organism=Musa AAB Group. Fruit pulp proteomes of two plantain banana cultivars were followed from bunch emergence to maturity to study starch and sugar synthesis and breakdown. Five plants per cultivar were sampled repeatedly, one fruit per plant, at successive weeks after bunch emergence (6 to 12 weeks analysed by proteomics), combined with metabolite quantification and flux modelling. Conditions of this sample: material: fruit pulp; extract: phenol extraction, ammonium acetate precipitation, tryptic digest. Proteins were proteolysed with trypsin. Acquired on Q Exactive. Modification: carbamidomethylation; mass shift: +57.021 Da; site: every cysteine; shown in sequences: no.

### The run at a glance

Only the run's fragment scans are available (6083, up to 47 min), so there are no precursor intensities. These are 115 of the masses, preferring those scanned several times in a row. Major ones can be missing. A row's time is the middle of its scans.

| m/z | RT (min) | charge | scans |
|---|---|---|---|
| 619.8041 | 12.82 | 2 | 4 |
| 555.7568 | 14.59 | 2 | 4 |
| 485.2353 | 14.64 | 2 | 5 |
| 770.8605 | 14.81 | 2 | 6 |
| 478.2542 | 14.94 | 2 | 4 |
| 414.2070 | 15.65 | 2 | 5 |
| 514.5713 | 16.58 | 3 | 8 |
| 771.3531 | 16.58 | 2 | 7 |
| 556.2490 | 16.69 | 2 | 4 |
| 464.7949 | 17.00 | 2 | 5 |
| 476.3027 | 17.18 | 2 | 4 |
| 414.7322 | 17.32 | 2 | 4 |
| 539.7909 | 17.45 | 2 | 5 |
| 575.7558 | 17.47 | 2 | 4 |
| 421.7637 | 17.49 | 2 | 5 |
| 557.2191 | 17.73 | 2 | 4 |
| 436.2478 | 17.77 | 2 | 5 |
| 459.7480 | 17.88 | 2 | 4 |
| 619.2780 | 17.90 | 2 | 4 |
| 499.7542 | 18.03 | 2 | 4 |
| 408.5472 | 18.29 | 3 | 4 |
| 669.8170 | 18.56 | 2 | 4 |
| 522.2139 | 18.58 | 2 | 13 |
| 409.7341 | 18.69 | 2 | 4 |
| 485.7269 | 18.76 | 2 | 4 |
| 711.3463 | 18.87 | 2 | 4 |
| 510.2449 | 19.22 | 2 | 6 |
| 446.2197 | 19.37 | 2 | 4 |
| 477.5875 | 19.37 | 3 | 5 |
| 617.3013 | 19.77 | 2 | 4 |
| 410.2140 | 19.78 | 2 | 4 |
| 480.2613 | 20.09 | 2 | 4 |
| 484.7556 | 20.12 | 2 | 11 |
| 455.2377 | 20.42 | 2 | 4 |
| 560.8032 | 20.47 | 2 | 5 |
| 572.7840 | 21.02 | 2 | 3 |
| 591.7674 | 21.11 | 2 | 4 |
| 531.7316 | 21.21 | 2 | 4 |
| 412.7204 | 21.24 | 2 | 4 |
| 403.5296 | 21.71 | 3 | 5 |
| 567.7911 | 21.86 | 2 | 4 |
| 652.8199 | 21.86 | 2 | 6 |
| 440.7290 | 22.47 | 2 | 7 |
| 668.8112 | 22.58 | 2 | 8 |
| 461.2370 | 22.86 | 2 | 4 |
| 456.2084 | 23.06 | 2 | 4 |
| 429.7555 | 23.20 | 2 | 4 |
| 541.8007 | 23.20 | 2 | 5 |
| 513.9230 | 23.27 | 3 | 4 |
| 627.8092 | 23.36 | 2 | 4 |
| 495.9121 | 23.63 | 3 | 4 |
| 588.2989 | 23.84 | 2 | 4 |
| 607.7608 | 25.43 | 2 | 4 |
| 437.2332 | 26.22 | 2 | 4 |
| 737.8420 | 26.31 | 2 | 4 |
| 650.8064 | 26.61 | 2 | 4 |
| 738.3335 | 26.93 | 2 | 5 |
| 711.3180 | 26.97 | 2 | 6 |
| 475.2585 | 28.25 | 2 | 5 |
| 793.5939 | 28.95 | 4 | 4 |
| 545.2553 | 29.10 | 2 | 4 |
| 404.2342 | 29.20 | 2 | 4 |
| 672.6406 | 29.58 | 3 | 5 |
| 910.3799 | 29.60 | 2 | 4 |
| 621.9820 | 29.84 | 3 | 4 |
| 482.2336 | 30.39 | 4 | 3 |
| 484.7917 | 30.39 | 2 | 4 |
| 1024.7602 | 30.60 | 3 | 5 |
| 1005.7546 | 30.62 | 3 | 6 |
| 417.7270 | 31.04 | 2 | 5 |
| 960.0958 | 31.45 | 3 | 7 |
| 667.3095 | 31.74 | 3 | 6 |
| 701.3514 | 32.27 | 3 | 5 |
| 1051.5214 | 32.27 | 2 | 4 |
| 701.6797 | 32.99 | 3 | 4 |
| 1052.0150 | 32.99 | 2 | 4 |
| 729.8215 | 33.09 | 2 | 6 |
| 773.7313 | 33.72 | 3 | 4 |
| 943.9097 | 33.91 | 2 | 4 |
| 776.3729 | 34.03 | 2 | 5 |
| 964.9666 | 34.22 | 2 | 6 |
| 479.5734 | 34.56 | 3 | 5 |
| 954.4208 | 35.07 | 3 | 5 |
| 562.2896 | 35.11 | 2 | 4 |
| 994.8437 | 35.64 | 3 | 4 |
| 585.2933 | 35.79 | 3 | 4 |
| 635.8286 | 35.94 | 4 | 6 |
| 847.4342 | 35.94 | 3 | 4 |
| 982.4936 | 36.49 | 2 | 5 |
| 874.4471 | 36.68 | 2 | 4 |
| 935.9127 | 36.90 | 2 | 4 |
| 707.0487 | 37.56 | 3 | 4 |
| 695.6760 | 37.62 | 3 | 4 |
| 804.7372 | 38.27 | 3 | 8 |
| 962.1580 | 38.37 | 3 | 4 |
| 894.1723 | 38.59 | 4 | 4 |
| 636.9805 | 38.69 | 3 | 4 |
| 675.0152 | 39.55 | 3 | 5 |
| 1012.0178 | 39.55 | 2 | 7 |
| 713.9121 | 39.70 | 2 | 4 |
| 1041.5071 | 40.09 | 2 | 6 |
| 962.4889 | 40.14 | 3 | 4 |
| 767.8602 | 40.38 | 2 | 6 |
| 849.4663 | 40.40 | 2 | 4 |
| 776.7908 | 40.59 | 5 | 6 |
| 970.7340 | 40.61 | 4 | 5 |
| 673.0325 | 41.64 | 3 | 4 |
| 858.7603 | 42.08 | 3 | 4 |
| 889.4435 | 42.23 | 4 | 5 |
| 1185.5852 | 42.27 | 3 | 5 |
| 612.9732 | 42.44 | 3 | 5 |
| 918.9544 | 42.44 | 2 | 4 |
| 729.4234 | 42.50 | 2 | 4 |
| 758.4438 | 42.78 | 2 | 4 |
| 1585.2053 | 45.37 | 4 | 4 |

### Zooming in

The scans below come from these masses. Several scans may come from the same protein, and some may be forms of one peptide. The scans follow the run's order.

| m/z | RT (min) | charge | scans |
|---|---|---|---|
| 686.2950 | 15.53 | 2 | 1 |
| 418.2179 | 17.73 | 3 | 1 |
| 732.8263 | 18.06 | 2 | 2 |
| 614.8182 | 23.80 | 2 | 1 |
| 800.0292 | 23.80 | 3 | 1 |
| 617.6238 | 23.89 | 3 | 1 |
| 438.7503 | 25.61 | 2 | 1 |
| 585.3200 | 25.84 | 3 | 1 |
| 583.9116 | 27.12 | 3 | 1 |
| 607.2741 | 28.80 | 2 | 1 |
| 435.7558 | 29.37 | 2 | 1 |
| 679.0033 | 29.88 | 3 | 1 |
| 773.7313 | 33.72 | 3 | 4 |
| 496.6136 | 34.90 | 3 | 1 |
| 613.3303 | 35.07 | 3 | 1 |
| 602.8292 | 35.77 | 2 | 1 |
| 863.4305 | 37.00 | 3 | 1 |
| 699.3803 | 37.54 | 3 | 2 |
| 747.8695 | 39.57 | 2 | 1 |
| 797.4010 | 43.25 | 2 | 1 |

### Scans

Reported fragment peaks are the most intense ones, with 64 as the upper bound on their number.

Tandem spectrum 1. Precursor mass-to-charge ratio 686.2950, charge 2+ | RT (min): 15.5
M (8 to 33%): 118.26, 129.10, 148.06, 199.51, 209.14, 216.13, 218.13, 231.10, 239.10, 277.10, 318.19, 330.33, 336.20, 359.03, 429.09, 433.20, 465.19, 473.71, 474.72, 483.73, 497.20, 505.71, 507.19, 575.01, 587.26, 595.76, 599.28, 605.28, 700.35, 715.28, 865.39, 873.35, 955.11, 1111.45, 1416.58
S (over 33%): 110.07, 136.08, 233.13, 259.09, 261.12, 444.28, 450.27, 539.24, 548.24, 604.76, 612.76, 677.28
Candidates: {"YPTHSAAHTEEE": "99%"}
Marked peaks:
Imm-H 110.07
Imm-Y 136.08
y1+ 148.06
internal TE 231.10
a2+ 233.13
y2-H2O+ 259.09
b2+ 261.12
y2+ 277.10
b8++ 433.20
b9-H2O++ 474.72
b9++ 483.73
y9++ 505.71
y4+ 507.19
b10-H2O++ 539.24
b10++ 548.24
y11-H2O++ 595.76
y11++ 604.76
b11++ 612.76
precursor-H2O++ 677.28
y6+ 715.28
b8+ 865.39
y8+ 873.35
y10+ 1111.45

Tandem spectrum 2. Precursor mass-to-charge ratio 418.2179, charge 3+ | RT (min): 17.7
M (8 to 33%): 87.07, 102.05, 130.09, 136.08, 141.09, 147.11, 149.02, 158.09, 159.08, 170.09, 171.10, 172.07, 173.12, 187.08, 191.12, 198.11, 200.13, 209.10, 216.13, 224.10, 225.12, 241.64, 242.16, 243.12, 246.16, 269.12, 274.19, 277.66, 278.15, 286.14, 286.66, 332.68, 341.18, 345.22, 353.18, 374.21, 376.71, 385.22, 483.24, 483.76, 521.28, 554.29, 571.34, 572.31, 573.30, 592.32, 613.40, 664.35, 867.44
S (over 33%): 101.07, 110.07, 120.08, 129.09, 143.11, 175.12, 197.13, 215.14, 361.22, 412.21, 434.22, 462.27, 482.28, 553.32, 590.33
Candidates: {"QSAVDAQAHAVR": "99%"}
Marked peaks:
a1+ 101.07
Imm-H 110.07
y1-NH3+ 158.09
y1+ 175.12
y4++ 241.64
b3-H2O+ 269.12
y2+ 274.19
internal AVD 286.14
y6-NH3++ 332.68
y3+ 345.22
y7++ 376.71
precursor-H2O+++ 412.21
y8++ 434.22
y4+ 482.28
y9++ 483.76
y5+ 553.32
y11-NH3++ 554.29
y6-NH3+ 664.35
y8+ 867.44

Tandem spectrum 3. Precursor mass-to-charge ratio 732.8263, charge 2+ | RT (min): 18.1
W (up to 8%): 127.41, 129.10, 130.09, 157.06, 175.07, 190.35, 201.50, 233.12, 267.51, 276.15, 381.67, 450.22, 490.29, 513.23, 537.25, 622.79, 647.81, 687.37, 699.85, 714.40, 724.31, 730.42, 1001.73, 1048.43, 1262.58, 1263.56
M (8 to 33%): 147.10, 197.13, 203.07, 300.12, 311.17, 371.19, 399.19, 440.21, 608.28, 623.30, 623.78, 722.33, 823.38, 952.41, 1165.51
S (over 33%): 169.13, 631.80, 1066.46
Candidates: {"SDPVNETNASSSEK": "99%"}
Marked peaks:
y1-H2O+ 129.10
y1-NH3+ 130.09
internal PV-CO 169.13
a2+ 175.07
internal PV 197.13
b2+ 203.07
y2+ 276.15
b3+ 300.12
internal PVN 311.17
a4+ 371.19
b4+ 399.19
internal PVNE 440.21
y4+ 450.22
b5+ 513.23
y5+ 537.25
y6+ 608.28
y12-H2O++ 622.79
y12++ 631.80
y7+ 722.33
precursor-NH3++ 724.31
y8+ 823.38
y9+ 952.41
y10+ 1066.46
y12+ 1262.58

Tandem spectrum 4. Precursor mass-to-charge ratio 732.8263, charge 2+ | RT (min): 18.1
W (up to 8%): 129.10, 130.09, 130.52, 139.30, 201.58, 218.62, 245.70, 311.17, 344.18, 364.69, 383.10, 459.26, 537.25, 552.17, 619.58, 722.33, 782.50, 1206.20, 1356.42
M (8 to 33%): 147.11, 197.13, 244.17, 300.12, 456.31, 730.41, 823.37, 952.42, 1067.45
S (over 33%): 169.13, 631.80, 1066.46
Same precursor as scan 3 and at about the same time. Recurring here: scan 3's b3+, y5+, y7+, y8+, y9+, y10+ and y12++.
Candidates: {"SDPVNETNASSSEK": "99%"}
Marked peaks:
y1-H2O+ 129.10
y1-NH3+ 130.09
y1+ 147.11
internal PV-CO 169.13
internal PV 197.13
b3+ 300.12
internal PVN 311.17
y5+ 537.25
y12++ 631.80
y7+ 722.33
y8+ 823.37
y9+ 952.42
y10+ 1066.46

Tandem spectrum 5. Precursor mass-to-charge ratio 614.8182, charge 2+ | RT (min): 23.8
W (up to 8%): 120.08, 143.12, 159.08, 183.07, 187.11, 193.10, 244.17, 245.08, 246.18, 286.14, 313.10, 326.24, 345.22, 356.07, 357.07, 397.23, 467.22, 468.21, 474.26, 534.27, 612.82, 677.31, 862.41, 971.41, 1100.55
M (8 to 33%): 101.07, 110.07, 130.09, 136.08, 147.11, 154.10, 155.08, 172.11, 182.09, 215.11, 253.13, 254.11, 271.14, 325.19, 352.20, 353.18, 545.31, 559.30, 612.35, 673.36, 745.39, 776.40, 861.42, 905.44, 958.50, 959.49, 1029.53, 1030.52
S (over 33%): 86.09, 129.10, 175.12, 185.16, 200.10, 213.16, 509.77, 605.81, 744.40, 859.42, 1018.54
Candidates: {"QAAVDAQAEAVR": "99%"}
Marked peaks:
a1+ 101.07
a2+ 172.11
y1+ 175.12
b2-H2O+ 182.09
b2-NH3+ 183.07
b2+ 200.10
b3-H2O+ 253.13
b3-NH3+ 254.11
b3+ 271.14
internal AVD 286.14
y3+ 345.22
b4-H2O+ 352.20
b4-NH3+ 353.18
b5-H2O+ 467.22
b5-NH3+ 468.21
y4+ 474.26
y5+ 545.31
precursor-H2O++ 605.81
y6+ 673.36
y7+ 744.40
y8+ 859.42
y9+ 958.50
y10+ 1029.53
y11+ 1100.55

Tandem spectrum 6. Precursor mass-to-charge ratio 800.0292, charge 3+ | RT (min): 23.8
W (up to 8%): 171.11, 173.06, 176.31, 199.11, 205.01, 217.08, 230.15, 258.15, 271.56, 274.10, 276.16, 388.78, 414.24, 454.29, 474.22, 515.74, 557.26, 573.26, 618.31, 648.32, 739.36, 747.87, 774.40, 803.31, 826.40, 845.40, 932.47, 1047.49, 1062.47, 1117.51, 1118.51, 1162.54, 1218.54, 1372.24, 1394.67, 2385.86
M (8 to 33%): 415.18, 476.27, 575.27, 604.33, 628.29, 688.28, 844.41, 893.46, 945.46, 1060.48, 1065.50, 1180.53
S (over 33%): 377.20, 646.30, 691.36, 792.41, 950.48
Candidates: {"KTDETAPTTDGTDDGTTSQVTEK": "99%"}
Marked peaks:
internal PT-CO 171.11
internal DG 173.06
internal PT 199.11
internal TD 217.08
b2+ 230.15
y2-H2O+ 258.15
internal TDG 274.10
y2+ 276.16
y3+ 377.20
internal PTTD 415.18
b4+ 474.22
y4+ 476.27
b5-H2O+ 557.26
b5+ 575.27
y5+ 604.33
a6+ 618.31
b6-H2O+ 628.29
b6+ 646.30
y6+ 691.36
y7-H2O+ 774.40
y7+ 792.41
b8-H2O+ 826.40
b8+ 844.41
y8+ 893.46
y9-H2O+ 932.47
b9+ 945.46
y9+ 950.48
y10-H2O+ 1047.49
b10+ 1060.48
y10+ 1065.50
b11+ 1117.51
b11+ 13C 1118.51
y11+ 1180.53
b12+ 1218.54

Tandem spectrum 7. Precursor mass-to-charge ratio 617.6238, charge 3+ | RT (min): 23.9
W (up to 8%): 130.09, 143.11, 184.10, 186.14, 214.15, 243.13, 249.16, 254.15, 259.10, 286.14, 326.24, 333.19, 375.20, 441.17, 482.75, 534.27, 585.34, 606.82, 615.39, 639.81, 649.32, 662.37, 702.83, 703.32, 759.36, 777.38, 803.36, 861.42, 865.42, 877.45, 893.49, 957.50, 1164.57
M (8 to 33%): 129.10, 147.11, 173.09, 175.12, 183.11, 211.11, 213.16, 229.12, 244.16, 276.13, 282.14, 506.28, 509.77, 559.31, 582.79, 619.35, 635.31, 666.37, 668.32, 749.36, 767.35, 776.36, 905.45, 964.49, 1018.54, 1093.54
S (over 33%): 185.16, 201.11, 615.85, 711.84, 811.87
Candidates: {"EVAESGNAESKNESLMR": "99%"}
Marked peaks:
y1+ 175.12
b2-H2O+ 211.11
b2+ 229.12
internal SGN 259.10
b3-H2O+ 282.14
y8++ 482.75
y4+ 506.28
y10++ 582.79
y5+ 635.31
y11++ 639.81
y12++ 668.32
y13-H2O++ 702.83
y13-NH3++ 703.32
y13++ 711.84
y6+ 749.36
y14-H2O++ 767.35
y14++ 776.36
y15-NH3++ 803.36
y15++ 811.87
y16++ 861.42
y7+ 877.45
y8+ 964.49
y9+ 1093.54
y10+ 1164.57

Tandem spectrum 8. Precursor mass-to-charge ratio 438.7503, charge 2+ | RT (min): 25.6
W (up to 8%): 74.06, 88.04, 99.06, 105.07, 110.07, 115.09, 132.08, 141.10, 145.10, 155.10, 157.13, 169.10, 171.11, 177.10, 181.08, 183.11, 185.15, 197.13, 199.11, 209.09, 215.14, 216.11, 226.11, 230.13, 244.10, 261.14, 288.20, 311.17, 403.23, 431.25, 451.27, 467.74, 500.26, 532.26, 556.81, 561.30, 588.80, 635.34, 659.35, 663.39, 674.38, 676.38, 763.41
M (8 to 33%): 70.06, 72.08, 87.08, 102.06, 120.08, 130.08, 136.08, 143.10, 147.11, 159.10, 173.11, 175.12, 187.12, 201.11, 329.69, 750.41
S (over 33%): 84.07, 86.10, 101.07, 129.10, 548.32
Candidates: {"LSQPYIR": "99%"}
Marked peaks:
Imm-P 70.06
Imm-L/I 86.10
Imm-Y 136.08
y1+ 175.12
b2-H2O+ 183.11
b3-H2O+ 311.17
y3+ 451.27
y4+ 548.32
y5-NH3+ 659.35
y5+ 676.38
y6+ 763.41

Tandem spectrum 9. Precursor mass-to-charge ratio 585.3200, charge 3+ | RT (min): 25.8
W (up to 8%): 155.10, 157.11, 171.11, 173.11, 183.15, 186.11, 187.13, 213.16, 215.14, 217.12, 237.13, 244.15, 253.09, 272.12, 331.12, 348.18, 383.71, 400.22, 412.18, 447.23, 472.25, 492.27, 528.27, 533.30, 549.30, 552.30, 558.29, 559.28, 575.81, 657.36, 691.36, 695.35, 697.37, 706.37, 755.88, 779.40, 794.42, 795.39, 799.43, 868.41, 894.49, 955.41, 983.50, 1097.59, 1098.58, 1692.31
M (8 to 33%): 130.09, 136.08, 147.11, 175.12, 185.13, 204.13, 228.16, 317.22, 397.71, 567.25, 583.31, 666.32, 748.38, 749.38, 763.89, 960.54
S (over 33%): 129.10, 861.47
Candidates: {"VKDGASVHVIGSASELGK": "99%"}
Marked peaks:
y1-H2O+ 129.10
y1+ 147.11
internal IG 171.11
y2+ 204.13
internal VI 213.16
y3+ 317.22
internal DGAS 331.12
b8++ 397.71
b4+ 400.22
y10-NH3++ 472.25
y5+ 533.30
y11++ 549.30
y17+++ 552.30
b6+ 558.29
b12++ 575.81
b7+ 657.36
y7+ 691.36
y15-H2O++ 697.37
y15++ 706.37
y8+ 748.38
y16++ 763.89
b8+ 794.42
y9+ 861.47
y10+ 960.54
y11+ 1097.59

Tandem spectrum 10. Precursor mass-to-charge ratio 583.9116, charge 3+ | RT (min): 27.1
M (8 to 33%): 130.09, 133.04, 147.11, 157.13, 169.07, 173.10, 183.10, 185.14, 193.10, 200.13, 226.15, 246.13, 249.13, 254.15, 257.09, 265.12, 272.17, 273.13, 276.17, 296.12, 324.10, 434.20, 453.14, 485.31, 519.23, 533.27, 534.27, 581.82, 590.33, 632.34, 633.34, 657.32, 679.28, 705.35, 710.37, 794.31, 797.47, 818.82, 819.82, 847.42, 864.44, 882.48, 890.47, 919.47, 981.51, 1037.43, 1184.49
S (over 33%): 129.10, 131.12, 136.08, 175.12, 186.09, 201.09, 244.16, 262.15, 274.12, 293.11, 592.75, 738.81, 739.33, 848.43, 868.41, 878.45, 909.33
Candidates: {"LCYEFKDDCNTER": "99%"}
Marked peaks:
Imm-C(cam) 133.04
Imm-Y 136.08
y1+ 175.12
b2+ 274.12
internal CYE 453.14
y9++ 592.75
y5+ 679.28
y11++ 738.81
y6+ 794.31
y12++ 818.82
y7+ 909.33
y8+ 1037.43
y9+ 1184.49

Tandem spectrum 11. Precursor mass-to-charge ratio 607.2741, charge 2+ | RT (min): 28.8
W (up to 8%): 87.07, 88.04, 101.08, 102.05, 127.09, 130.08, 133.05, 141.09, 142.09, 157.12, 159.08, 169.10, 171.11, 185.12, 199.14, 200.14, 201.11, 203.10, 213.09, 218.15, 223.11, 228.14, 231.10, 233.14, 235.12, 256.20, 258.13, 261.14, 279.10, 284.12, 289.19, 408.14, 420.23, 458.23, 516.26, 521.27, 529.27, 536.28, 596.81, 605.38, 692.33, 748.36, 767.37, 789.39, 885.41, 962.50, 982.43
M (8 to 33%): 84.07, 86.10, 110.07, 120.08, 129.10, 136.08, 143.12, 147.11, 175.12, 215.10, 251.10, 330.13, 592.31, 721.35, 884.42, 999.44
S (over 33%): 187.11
Candidates: {"DVDYEATMAAK": "99%"}
Marked peaks:
a1+ 88.04
Imm-E 102.05
Imm-Y 136.08
y1+ 147.11
a2+ 187.11
y2-H2O+ 200.14
b2+ 215.10
y2+ 218.15
internal DY-CO 251.10
y5++ 261.14
internal DY 279.10
y3+ 289.19
b3+ 330.13
internal DYE 408.14
y4+ 420.23
y5+ 521.27
y6+ 592.31
y7+ 721.35
y8+ 884.42
y9-NH3+ 982.43
y9+ 999.44

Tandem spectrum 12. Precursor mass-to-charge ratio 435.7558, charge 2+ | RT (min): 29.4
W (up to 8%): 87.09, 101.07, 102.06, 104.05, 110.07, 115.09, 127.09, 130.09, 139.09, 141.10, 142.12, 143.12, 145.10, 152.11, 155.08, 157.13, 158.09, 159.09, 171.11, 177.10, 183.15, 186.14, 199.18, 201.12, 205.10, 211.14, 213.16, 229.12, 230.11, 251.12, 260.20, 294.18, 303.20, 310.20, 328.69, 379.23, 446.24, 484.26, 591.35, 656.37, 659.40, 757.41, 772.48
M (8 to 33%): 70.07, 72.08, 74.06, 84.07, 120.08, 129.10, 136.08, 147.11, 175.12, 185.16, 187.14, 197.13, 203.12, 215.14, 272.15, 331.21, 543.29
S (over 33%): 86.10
Candidates: {"LTLPDGVR": "99%"}
Marked peaks:
Imm-P 70.07
Imm-V 72.08
Imm-T 74.06
Imm-L/I 86.10
y1-NH3+ 158.09
y1+ 175.12
internal LP-CO 183.15
a2+ 187.14
b2-H2O+ 197.13
internal LP 211.14
b2+ 215.14
y5++ 272.15
y6++ 328.69
y3+ 331.21
y4+ 446.24
y5+ 543.29
y6+ 656.37
y7+ 757.41

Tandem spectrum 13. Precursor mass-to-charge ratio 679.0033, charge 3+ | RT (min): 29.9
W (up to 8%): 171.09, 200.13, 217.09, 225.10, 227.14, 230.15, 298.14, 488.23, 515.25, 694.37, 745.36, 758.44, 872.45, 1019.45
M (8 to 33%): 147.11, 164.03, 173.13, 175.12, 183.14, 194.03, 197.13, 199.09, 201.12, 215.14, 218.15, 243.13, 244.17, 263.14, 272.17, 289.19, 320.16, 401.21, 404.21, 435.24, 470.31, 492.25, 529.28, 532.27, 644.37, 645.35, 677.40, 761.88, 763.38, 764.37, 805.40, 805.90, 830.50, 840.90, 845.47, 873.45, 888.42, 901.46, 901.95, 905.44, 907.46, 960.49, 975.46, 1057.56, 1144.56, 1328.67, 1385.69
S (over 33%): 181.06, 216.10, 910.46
Candidates: {"SQPISHGPSSPDSLLQDAAK": "90%"}
Marked peaks:
y2-NH3+ 201.12
b2+ 216.10
y2+ 218.15
y3+ 289.19
y4+ 404.21
internal PISH 435.24
internal PISHG 492.25
y5-NH3+ 515.25
y10++ 529.28
y5+ 532.27
y6+ 645.35
y7+ 758.44
y15++ 761.88
y16++ 805.40
y16++ 13C 805.90
y8+ 845.47
y18-H2O++ 901.46
y18-NH3++ 901.95
y18++ 910.46
y9+ 960.49
y10+ 1057.56
y11+ 1144.56
y13+ 1328.67
y14+ 1385.69

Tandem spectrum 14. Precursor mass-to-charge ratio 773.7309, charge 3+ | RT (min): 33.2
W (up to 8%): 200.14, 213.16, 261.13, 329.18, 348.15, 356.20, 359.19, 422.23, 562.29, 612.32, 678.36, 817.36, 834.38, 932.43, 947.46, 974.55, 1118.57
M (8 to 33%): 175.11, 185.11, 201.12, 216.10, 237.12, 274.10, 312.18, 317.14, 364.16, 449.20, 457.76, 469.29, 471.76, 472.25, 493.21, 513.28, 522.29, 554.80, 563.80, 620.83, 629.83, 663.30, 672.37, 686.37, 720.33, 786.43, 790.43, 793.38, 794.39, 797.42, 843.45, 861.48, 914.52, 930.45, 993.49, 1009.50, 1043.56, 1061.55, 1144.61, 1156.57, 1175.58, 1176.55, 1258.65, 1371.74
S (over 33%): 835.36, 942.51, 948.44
Candidates: {"AAGRLPGYGVTTNIINGGLECGK at M+1": "90%"}
Marked peaks:
internal VT 201.12
internal TN 216.10
b7++ 312.18
internal TTN 317.14
internal TNI 329.18
b4+ 356.20
internal GVTT 359.19
y3+ 364.16
b9++ 422.23
b5+ 469.29
b10++ 471.76
y4+ 493.21
b11-H2O++ 513.28
b11++ 522.29
b12-H2O++ 563.80
b13-H2O++ 620.83
b13++ 629.83
b14++ 686.37
y7+ 720.33
b8+ 786.43
y8+ 834.38
b9+ 843.45
a10+ 914.52
b10+ 942.51
y9+ 947.46
b11+ 1043.56
b12+ 1144.61
y11-H2O+ 1156.57
b13+ 1258.65
b14+ 1371.74

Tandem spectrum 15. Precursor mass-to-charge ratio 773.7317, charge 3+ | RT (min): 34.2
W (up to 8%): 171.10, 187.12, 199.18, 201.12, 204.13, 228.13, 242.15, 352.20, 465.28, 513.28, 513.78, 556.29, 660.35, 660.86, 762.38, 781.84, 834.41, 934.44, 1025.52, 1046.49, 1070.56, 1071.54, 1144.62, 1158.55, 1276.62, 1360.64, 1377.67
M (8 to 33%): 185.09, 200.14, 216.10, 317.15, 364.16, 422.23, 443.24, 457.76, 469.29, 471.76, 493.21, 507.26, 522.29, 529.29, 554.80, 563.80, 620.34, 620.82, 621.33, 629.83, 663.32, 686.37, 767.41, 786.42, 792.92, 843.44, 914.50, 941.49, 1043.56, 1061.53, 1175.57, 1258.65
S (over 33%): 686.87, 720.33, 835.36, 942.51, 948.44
Candidates: {"AAGRLPGYGVTTNIINGGLECGK at M+1": "90%"}
Marked peaks:
internal NI-CO 200.14
internal VT 201.12
y2+ 204.13
internal TN 216.10
internal NI 228.13
internal TTN 317.15
y3+ 364.16
b9++ 422.23
b5+ 469.29
b10++ 471.76
y4+ 493.21
b11-H2O++ 513.28
b11++ 522.29
b12-H2O++ 563.80
b13-H2O++ 620.82
b13-H2O++ 13C 621.33
b13++ 629.83
y6+ 663.32
b14++ 686.37
b14++ 13C 686.87
y7+ 720.33
precursor-H2O+++ 767.41
b8+ 786.42
b9+ 843.44
b10+ 942.51
b11+ 1043.56
b12+ 1144.62
b13+ 1258.65

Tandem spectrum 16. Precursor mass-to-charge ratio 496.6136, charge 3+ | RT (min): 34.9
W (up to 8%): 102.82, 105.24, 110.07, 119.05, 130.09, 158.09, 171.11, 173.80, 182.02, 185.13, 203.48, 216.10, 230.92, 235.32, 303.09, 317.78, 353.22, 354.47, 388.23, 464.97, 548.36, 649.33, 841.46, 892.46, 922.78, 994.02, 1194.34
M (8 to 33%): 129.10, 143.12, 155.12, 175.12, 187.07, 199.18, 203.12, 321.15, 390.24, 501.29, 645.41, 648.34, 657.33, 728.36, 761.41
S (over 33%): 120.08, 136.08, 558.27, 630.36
Candidates: {"EKLYLLAVGYYR": "90%"}
Marked peaks:
Imm-Y 136.08
internal AV-CO 143.12
y1-NH3+ 158.09
internal AV 171.11
y1+ 175.12
internal LA 185.13
y2-NH3+ 321.15
b3-H2O+ 353.22
internal LYL 390.24
y4+ 558.27
b5-NH3+ 630.36
b11-H2O++ 648.34
y5+ 657.33
y6+ 728.36
y7+ 841.46

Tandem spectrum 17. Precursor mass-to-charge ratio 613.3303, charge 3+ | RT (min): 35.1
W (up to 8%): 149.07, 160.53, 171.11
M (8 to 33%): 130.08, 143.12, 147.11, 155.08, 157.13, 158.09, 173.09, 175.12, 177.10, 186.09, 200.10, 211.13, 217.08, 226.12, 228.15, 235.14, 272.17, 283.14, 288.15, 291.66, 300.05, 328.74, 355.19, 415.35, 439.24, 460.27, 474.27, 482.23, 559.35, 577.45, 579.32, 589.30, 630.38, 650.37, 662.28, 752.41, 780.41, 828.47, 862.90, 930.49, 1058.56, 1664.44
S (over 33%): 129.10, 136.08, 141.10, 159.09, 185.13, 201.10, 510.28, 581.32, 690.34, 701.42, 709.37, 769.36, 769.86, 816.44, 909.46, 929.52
Candidates: {"ARPGGAAQAEIDAAVEALK": "99%"}
Marked peaks:
y1-H2O+ 129.10
y1+ 147.11
internal GGA 186.09
internal GAA 200.10
b2+ 228.15
b8++ 355.19
b5+ 439.24
y4+ 460.27
internal PGGAAQ 482.23
b6+ 510.28
y5+ 559.35
b7+ 581.32
y6+ 630.38
y7+ 701.42
b8+ 709.37
a9+ 752.41
b9+ 780.41
y8+ 816.44
b10+ 909.46
y9+ 929.52
y10+ 1058.56

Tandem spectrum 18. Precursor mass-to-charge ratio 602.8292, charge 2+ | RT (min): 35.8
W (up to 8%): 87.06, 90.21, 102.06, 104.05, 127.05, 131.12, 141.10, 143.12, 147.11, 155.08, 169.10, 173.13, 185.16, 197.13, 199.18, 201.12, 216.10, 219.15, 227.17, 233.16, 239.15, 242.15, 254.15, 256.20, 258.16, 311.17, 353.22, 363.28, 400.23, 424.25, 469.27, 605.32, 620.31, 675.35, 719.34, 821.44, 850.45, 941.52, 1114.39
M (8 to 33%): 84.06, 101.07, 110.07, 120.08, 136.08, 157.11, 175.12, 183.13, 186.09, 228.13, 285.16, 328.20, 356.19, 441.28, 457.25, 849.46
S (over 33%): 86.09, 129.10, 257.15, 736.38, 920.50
Candidates: {"GAGVAIPMFSVR": "90%"}
Marked peaks:
a2+ 101.07
Imm-M 104.05
Imm-F 120.08
y1+ 175.12
b3+ 186.09
internal AGV 228.13
b4+ 285.16
a5+ 328.20
b5+ 356.19
a6+ 441.28
b6+ 469.27
y6-NH3+ 719.34
y6+ 736.38
y7+ 849.46
y8+ 920.50

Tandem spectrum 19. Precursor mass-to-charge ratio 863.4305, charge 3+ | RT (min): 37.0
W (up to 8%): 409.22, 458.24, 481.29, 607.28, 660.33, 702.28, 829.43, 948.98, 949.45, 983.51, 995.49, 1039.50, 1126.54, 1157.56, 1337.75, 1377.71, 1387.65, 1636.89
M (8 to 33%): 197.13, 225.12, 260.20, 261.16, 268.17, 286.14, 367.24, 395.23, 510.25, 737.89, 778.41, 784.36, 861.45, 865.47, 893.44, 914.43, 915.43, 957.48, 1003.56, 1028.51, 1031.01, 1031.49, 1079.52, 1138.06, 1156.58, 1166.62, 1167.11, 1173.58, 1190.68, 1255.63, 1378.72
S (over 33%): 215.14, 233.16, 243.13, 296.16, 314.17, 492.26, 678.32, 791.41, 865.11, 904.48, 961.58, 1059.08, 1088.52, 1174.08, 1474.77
Candidates: {"ELAVDFQSSHPPNYVILADGPYR": "99%"}
Marked peaks:
a2+ 215.14
b2-H2O+ 225.12
b2+ 243.13
internal AVD 286.14
b3-H2O+ 296.16
b3+ 314.17
b4-H2O+ 395.23
y4+ 492.26
b5-H2O+ 510.25
y5+ 607.28
y6+ 678.32
y13++ 737.89
b14-H2O++ 784.36
y7+ 791.41
y16++ 893.44
y8+ 904.48
y17-NH3++ 948.98
y17++ 957.48
y9+ 1003.56
y18++ 1031.01
y19-H2O++ 1079.52
y19++ 1088.52
y20++ 1138.06
y10+ 1166.62
y21++ 1173.58
y21++ 13C 1174.08
y12+ 1377.71
y12+ 13C 1378.72
y13+ 1474.77

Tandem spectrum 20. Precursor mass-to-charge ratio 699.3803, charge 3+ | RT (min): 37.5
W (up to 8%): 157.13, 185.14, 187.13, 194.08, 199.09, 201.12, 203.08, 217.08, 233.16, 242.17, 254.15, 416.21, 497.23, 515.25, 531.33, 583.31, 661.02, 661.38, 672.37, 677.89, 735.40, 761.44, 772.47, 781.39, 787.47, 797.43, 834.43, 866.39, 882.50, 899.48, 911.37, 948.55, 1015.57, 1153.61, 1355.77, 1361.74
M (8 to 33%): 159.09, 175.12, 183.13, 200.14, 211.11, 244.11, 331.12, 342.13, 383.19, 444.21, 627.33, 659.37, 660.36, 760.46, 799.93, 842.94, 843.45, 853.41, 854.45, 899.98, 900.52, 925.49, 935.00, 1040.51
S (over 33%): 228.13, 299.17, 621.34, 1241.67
Candidates: {"VQALSENIPEDIKEEILR": "99%"}
Marked peaks:
y1+ 175.12
a2+ 200.14
internal LS 201.12
internal SE 217.08
b2+ 228.13
b3+ 299.17
internal SEN 331.12
internal PED 342.13
internal LSEN 444.21
internal PEDIK 583.31
y10++ 621.34
y5+ 659.37
y11++ 677.89
y6+ 787.47
y14-NH3++ 834.43
y14++ 842.94
y14++ 13C 843.45
y15++ 899.48
y16++ 935.00
y8+ 1015.57
y10+ 1241.67

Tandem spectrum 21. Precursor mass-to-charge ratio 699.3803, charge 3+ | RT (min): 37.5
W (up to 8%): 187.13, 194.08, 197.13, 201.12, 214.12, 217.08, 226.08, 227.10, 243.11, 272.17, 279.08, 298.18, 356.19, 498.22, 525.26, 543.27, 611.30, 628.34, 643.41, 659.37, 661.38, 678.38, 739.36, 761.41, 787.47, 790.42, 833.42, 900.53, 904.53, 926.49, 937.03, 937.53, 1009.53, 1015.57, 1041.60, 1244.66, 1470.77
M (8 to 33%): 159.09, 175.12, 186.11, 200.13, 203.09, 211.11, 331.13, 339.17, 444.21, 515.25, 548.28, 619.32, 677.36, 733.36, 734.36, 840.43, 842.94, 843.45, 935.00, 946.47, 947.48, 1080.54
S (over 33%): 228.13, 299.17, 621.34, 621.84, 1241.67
Same precursor as scan 20 and at about the same time. Recurring here: scan 20's y1+, y5+, y6+, y8+, y10+, y10++, y14++ and y16++.
Candidates: {"VQALSENIPEDIKEEILR": "99%"}
Marked peaks:
y1+ 175.12
internal LS 201.12
b2-NH3+ 211.11
internal SE 217.08
internal PE 227.10
b2+ 228.13
b3+ 299.17
internal SEN 331.13
internal LSEN 444.21
b6-NH3+ 611.30
y10++ 621.34
y10++ 13C 621.84
b6+ 628.34
y5+ 659.37
y6+ 787.47
y13-H2O++ 790.42
y14++ 842.94
y14++ 13C 843.45
y16-NH3++ 926.49
y16++ 935.00
y8+ 1015.57
y10+ 1241.67

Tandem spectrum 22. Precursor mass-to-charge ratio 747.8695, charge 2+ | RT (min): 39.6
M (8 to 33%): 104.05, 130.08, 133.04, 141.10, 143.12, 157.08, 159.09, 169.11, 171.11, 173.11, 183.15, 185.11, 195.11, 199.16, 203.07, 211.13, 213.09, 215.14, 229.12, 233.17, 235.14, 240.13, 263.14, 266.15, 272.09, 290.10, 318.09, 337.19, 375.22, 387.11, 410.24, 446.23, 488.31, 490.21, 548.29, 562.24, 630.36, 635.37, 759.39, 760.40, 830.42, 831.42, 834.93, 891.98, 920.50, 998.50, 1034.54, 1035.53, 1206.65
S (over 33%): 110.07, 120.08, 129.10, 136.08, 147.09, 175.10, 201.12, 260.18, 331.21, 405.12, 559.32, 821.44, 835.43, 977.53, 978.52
Candidates: {"SSDDLGVGEFLDLK": "99%"}
Marked peaks:
Imm-F 120.08
b3-H2O+ 272.09
b3+ 290.10
internal SDD 318.09
y3+ 375.22
b4-H2O+ 387.11
b4+ 405.12
y4+ 488.31
y5+ 635.37
y7+ 821.44
y9+ 977.53

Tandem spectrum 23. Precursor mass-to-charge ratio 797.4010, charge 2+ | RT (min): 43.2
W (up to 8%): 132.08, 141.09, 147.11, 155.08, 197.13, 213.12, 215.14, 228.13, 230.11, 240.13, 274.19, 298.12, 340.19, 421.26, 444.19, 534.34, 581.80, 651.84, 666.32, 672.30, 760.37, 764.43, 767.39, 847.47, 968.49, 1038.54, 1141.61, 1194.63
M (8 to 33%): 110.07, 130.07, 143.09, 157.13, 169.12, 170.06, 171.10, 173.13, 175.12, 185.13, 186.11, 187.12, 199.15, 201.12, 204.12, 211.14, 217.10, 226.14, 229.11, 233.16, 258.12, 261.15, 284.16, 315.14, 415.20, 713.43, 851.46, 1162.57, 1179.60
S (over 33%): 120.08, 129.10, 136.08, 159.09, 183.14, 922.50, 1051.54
Candidates: {"DLWQEASETLFVR": "99%"}
Marked peaks:
Imm-F 120.08
Imm-W 159.09
y1+ 175.12
internal TL-H2O 197.13
a2+ 201.12
internal TL 215.14
b2+ 229.11
y2+ 274.19
internal WQ 315.14
b3+ 415.20
y3+ 421.26
internal WQE 444.19
y4+ 534.34
y10-NH3++ 581.80
b5+ 672.30
y6+ 764.43
y7+ 851.46
y8+ 922.50
y9+ 1051.54
y10-NH3+ 1162.57
y10+ 1179.60

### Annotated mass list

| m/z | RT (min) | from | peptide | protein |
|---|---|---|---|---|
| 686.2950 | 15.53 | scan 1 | YPTHSAAHTEEE | glycine--tRNA ligase (A0A804IJ99) |
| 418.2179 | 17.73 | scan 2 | QSAVDAQAHAVR | glycine--tRNA ligase (A0A804IJ99) |
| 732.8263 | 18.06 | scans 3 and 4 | SDPVNETNASSSEK | 4-alpha-glucanotransferase (A0A8D7AH98) |
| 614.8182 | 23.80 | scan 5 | QAAVDAQAEAVR | a variant or close relative of glycine--tRNA ligase (A0A804IJ99) |
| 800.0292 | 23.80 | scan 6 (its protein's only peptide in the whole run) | KTDETAPTTDGTDDGTTSQVTEK | (wild Malaysian banana) hypothetical protein (A0A804L9N0) (rests on one peptide) |
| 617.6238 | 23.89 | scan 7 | EVAESGNAESKNESLMR | Mitochondrial fission 1 protein (A0A804J238) |
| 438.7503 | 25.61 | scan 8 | LSQPYIR | 4-alpha-glucanotransferase (A0A8D7AH98) |
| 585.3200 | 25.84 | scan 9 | VKDGASVHVIGSASELGK | 4-alpha-glucanotransferase (A0A8D7AH98) |
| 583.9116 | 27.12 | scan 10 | LCYEFKDDCNTER | 4-alpha-glucanotransferase (A0A8D7AH98) |
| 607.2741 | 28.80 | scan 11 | DVDYEATMAAK | 4-alpha-glucanotransferase (A0A8D7AH98) |
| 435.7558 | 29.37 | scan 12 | LTLPDGVR | 4-alpha-glucanotransferase (A0A8D7AH98) |
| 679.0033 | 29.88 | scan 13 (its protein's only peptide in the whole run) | SQPISHGPSSPDSLLQDAAK | Ubiquitin carboxyl-terminal hydrolase (A0A8D7BDI3) (rests on one peptide) |
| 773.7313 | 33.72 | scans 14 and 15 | AAGRLPGYGVTTNIINGGLECGK at M+1 | chitinase (A0A804IH58) |
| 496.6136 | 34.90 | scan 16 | EKLYLLAVGYYR | Mitochondrial fission 1 protein (A0A804J238) |
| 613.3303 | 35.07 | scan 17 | ARPGGAAQAEIDAAVEALK | glycine--tRNA ligase (A0A804IJ99) |
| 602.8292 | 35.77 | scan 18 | GAGVAIPMFSVR | 4-alpha-glucanotransferase (A0A8D7AH98) |
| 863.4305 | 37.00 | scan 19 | ELAVDFQSSHPPNYVILADGPYR | 4-alpha-glucanotransferase (A0A8D7AH98) |
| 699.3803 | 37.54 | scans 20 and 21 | VQALSENIPEDIKEEILR | 4-alpha-glucanotransferase (A0A8D7AH98) |
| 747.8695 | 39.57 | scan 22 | SSDDLGVGEFLDLK | 4-alpha-glucanotransferase (A0A8D7AH98) |
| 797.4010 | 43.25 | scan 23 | DLWQEASETLFVR | 4-alpha-glucanotransferase (A0A8D7AH98) |

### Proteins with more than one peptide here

- Scans 1, 2, 5 and 17: 4 peptides of glycine--tRNA ligase (GSMUA_105430.1, A0A804IJ99, Musa acuminata) or of its close relatives.
- Scans 3, 4, 8, 9, 10, 11, 12, 18, 19, 20, 21, 22 and 23: 11 peptides of 4-alpha-glucanotransferase (GSMUA_211580.1, A0A8D7AH98, Musa acuminata). These scans cover residues 99-106, 115-127, 173-190, 262-284, 290-315, 364-381, 390-400, 628-634, 660-672 and 948-961 of its 980 residues.
- Scans 7 and 16: 2 peptides of Mitochondrial fission 1 protein (GSMUA_260270.1, A0A804J238, Musa acuminata). These scans cover residues 36-52 and 88-99 of its 164 residues.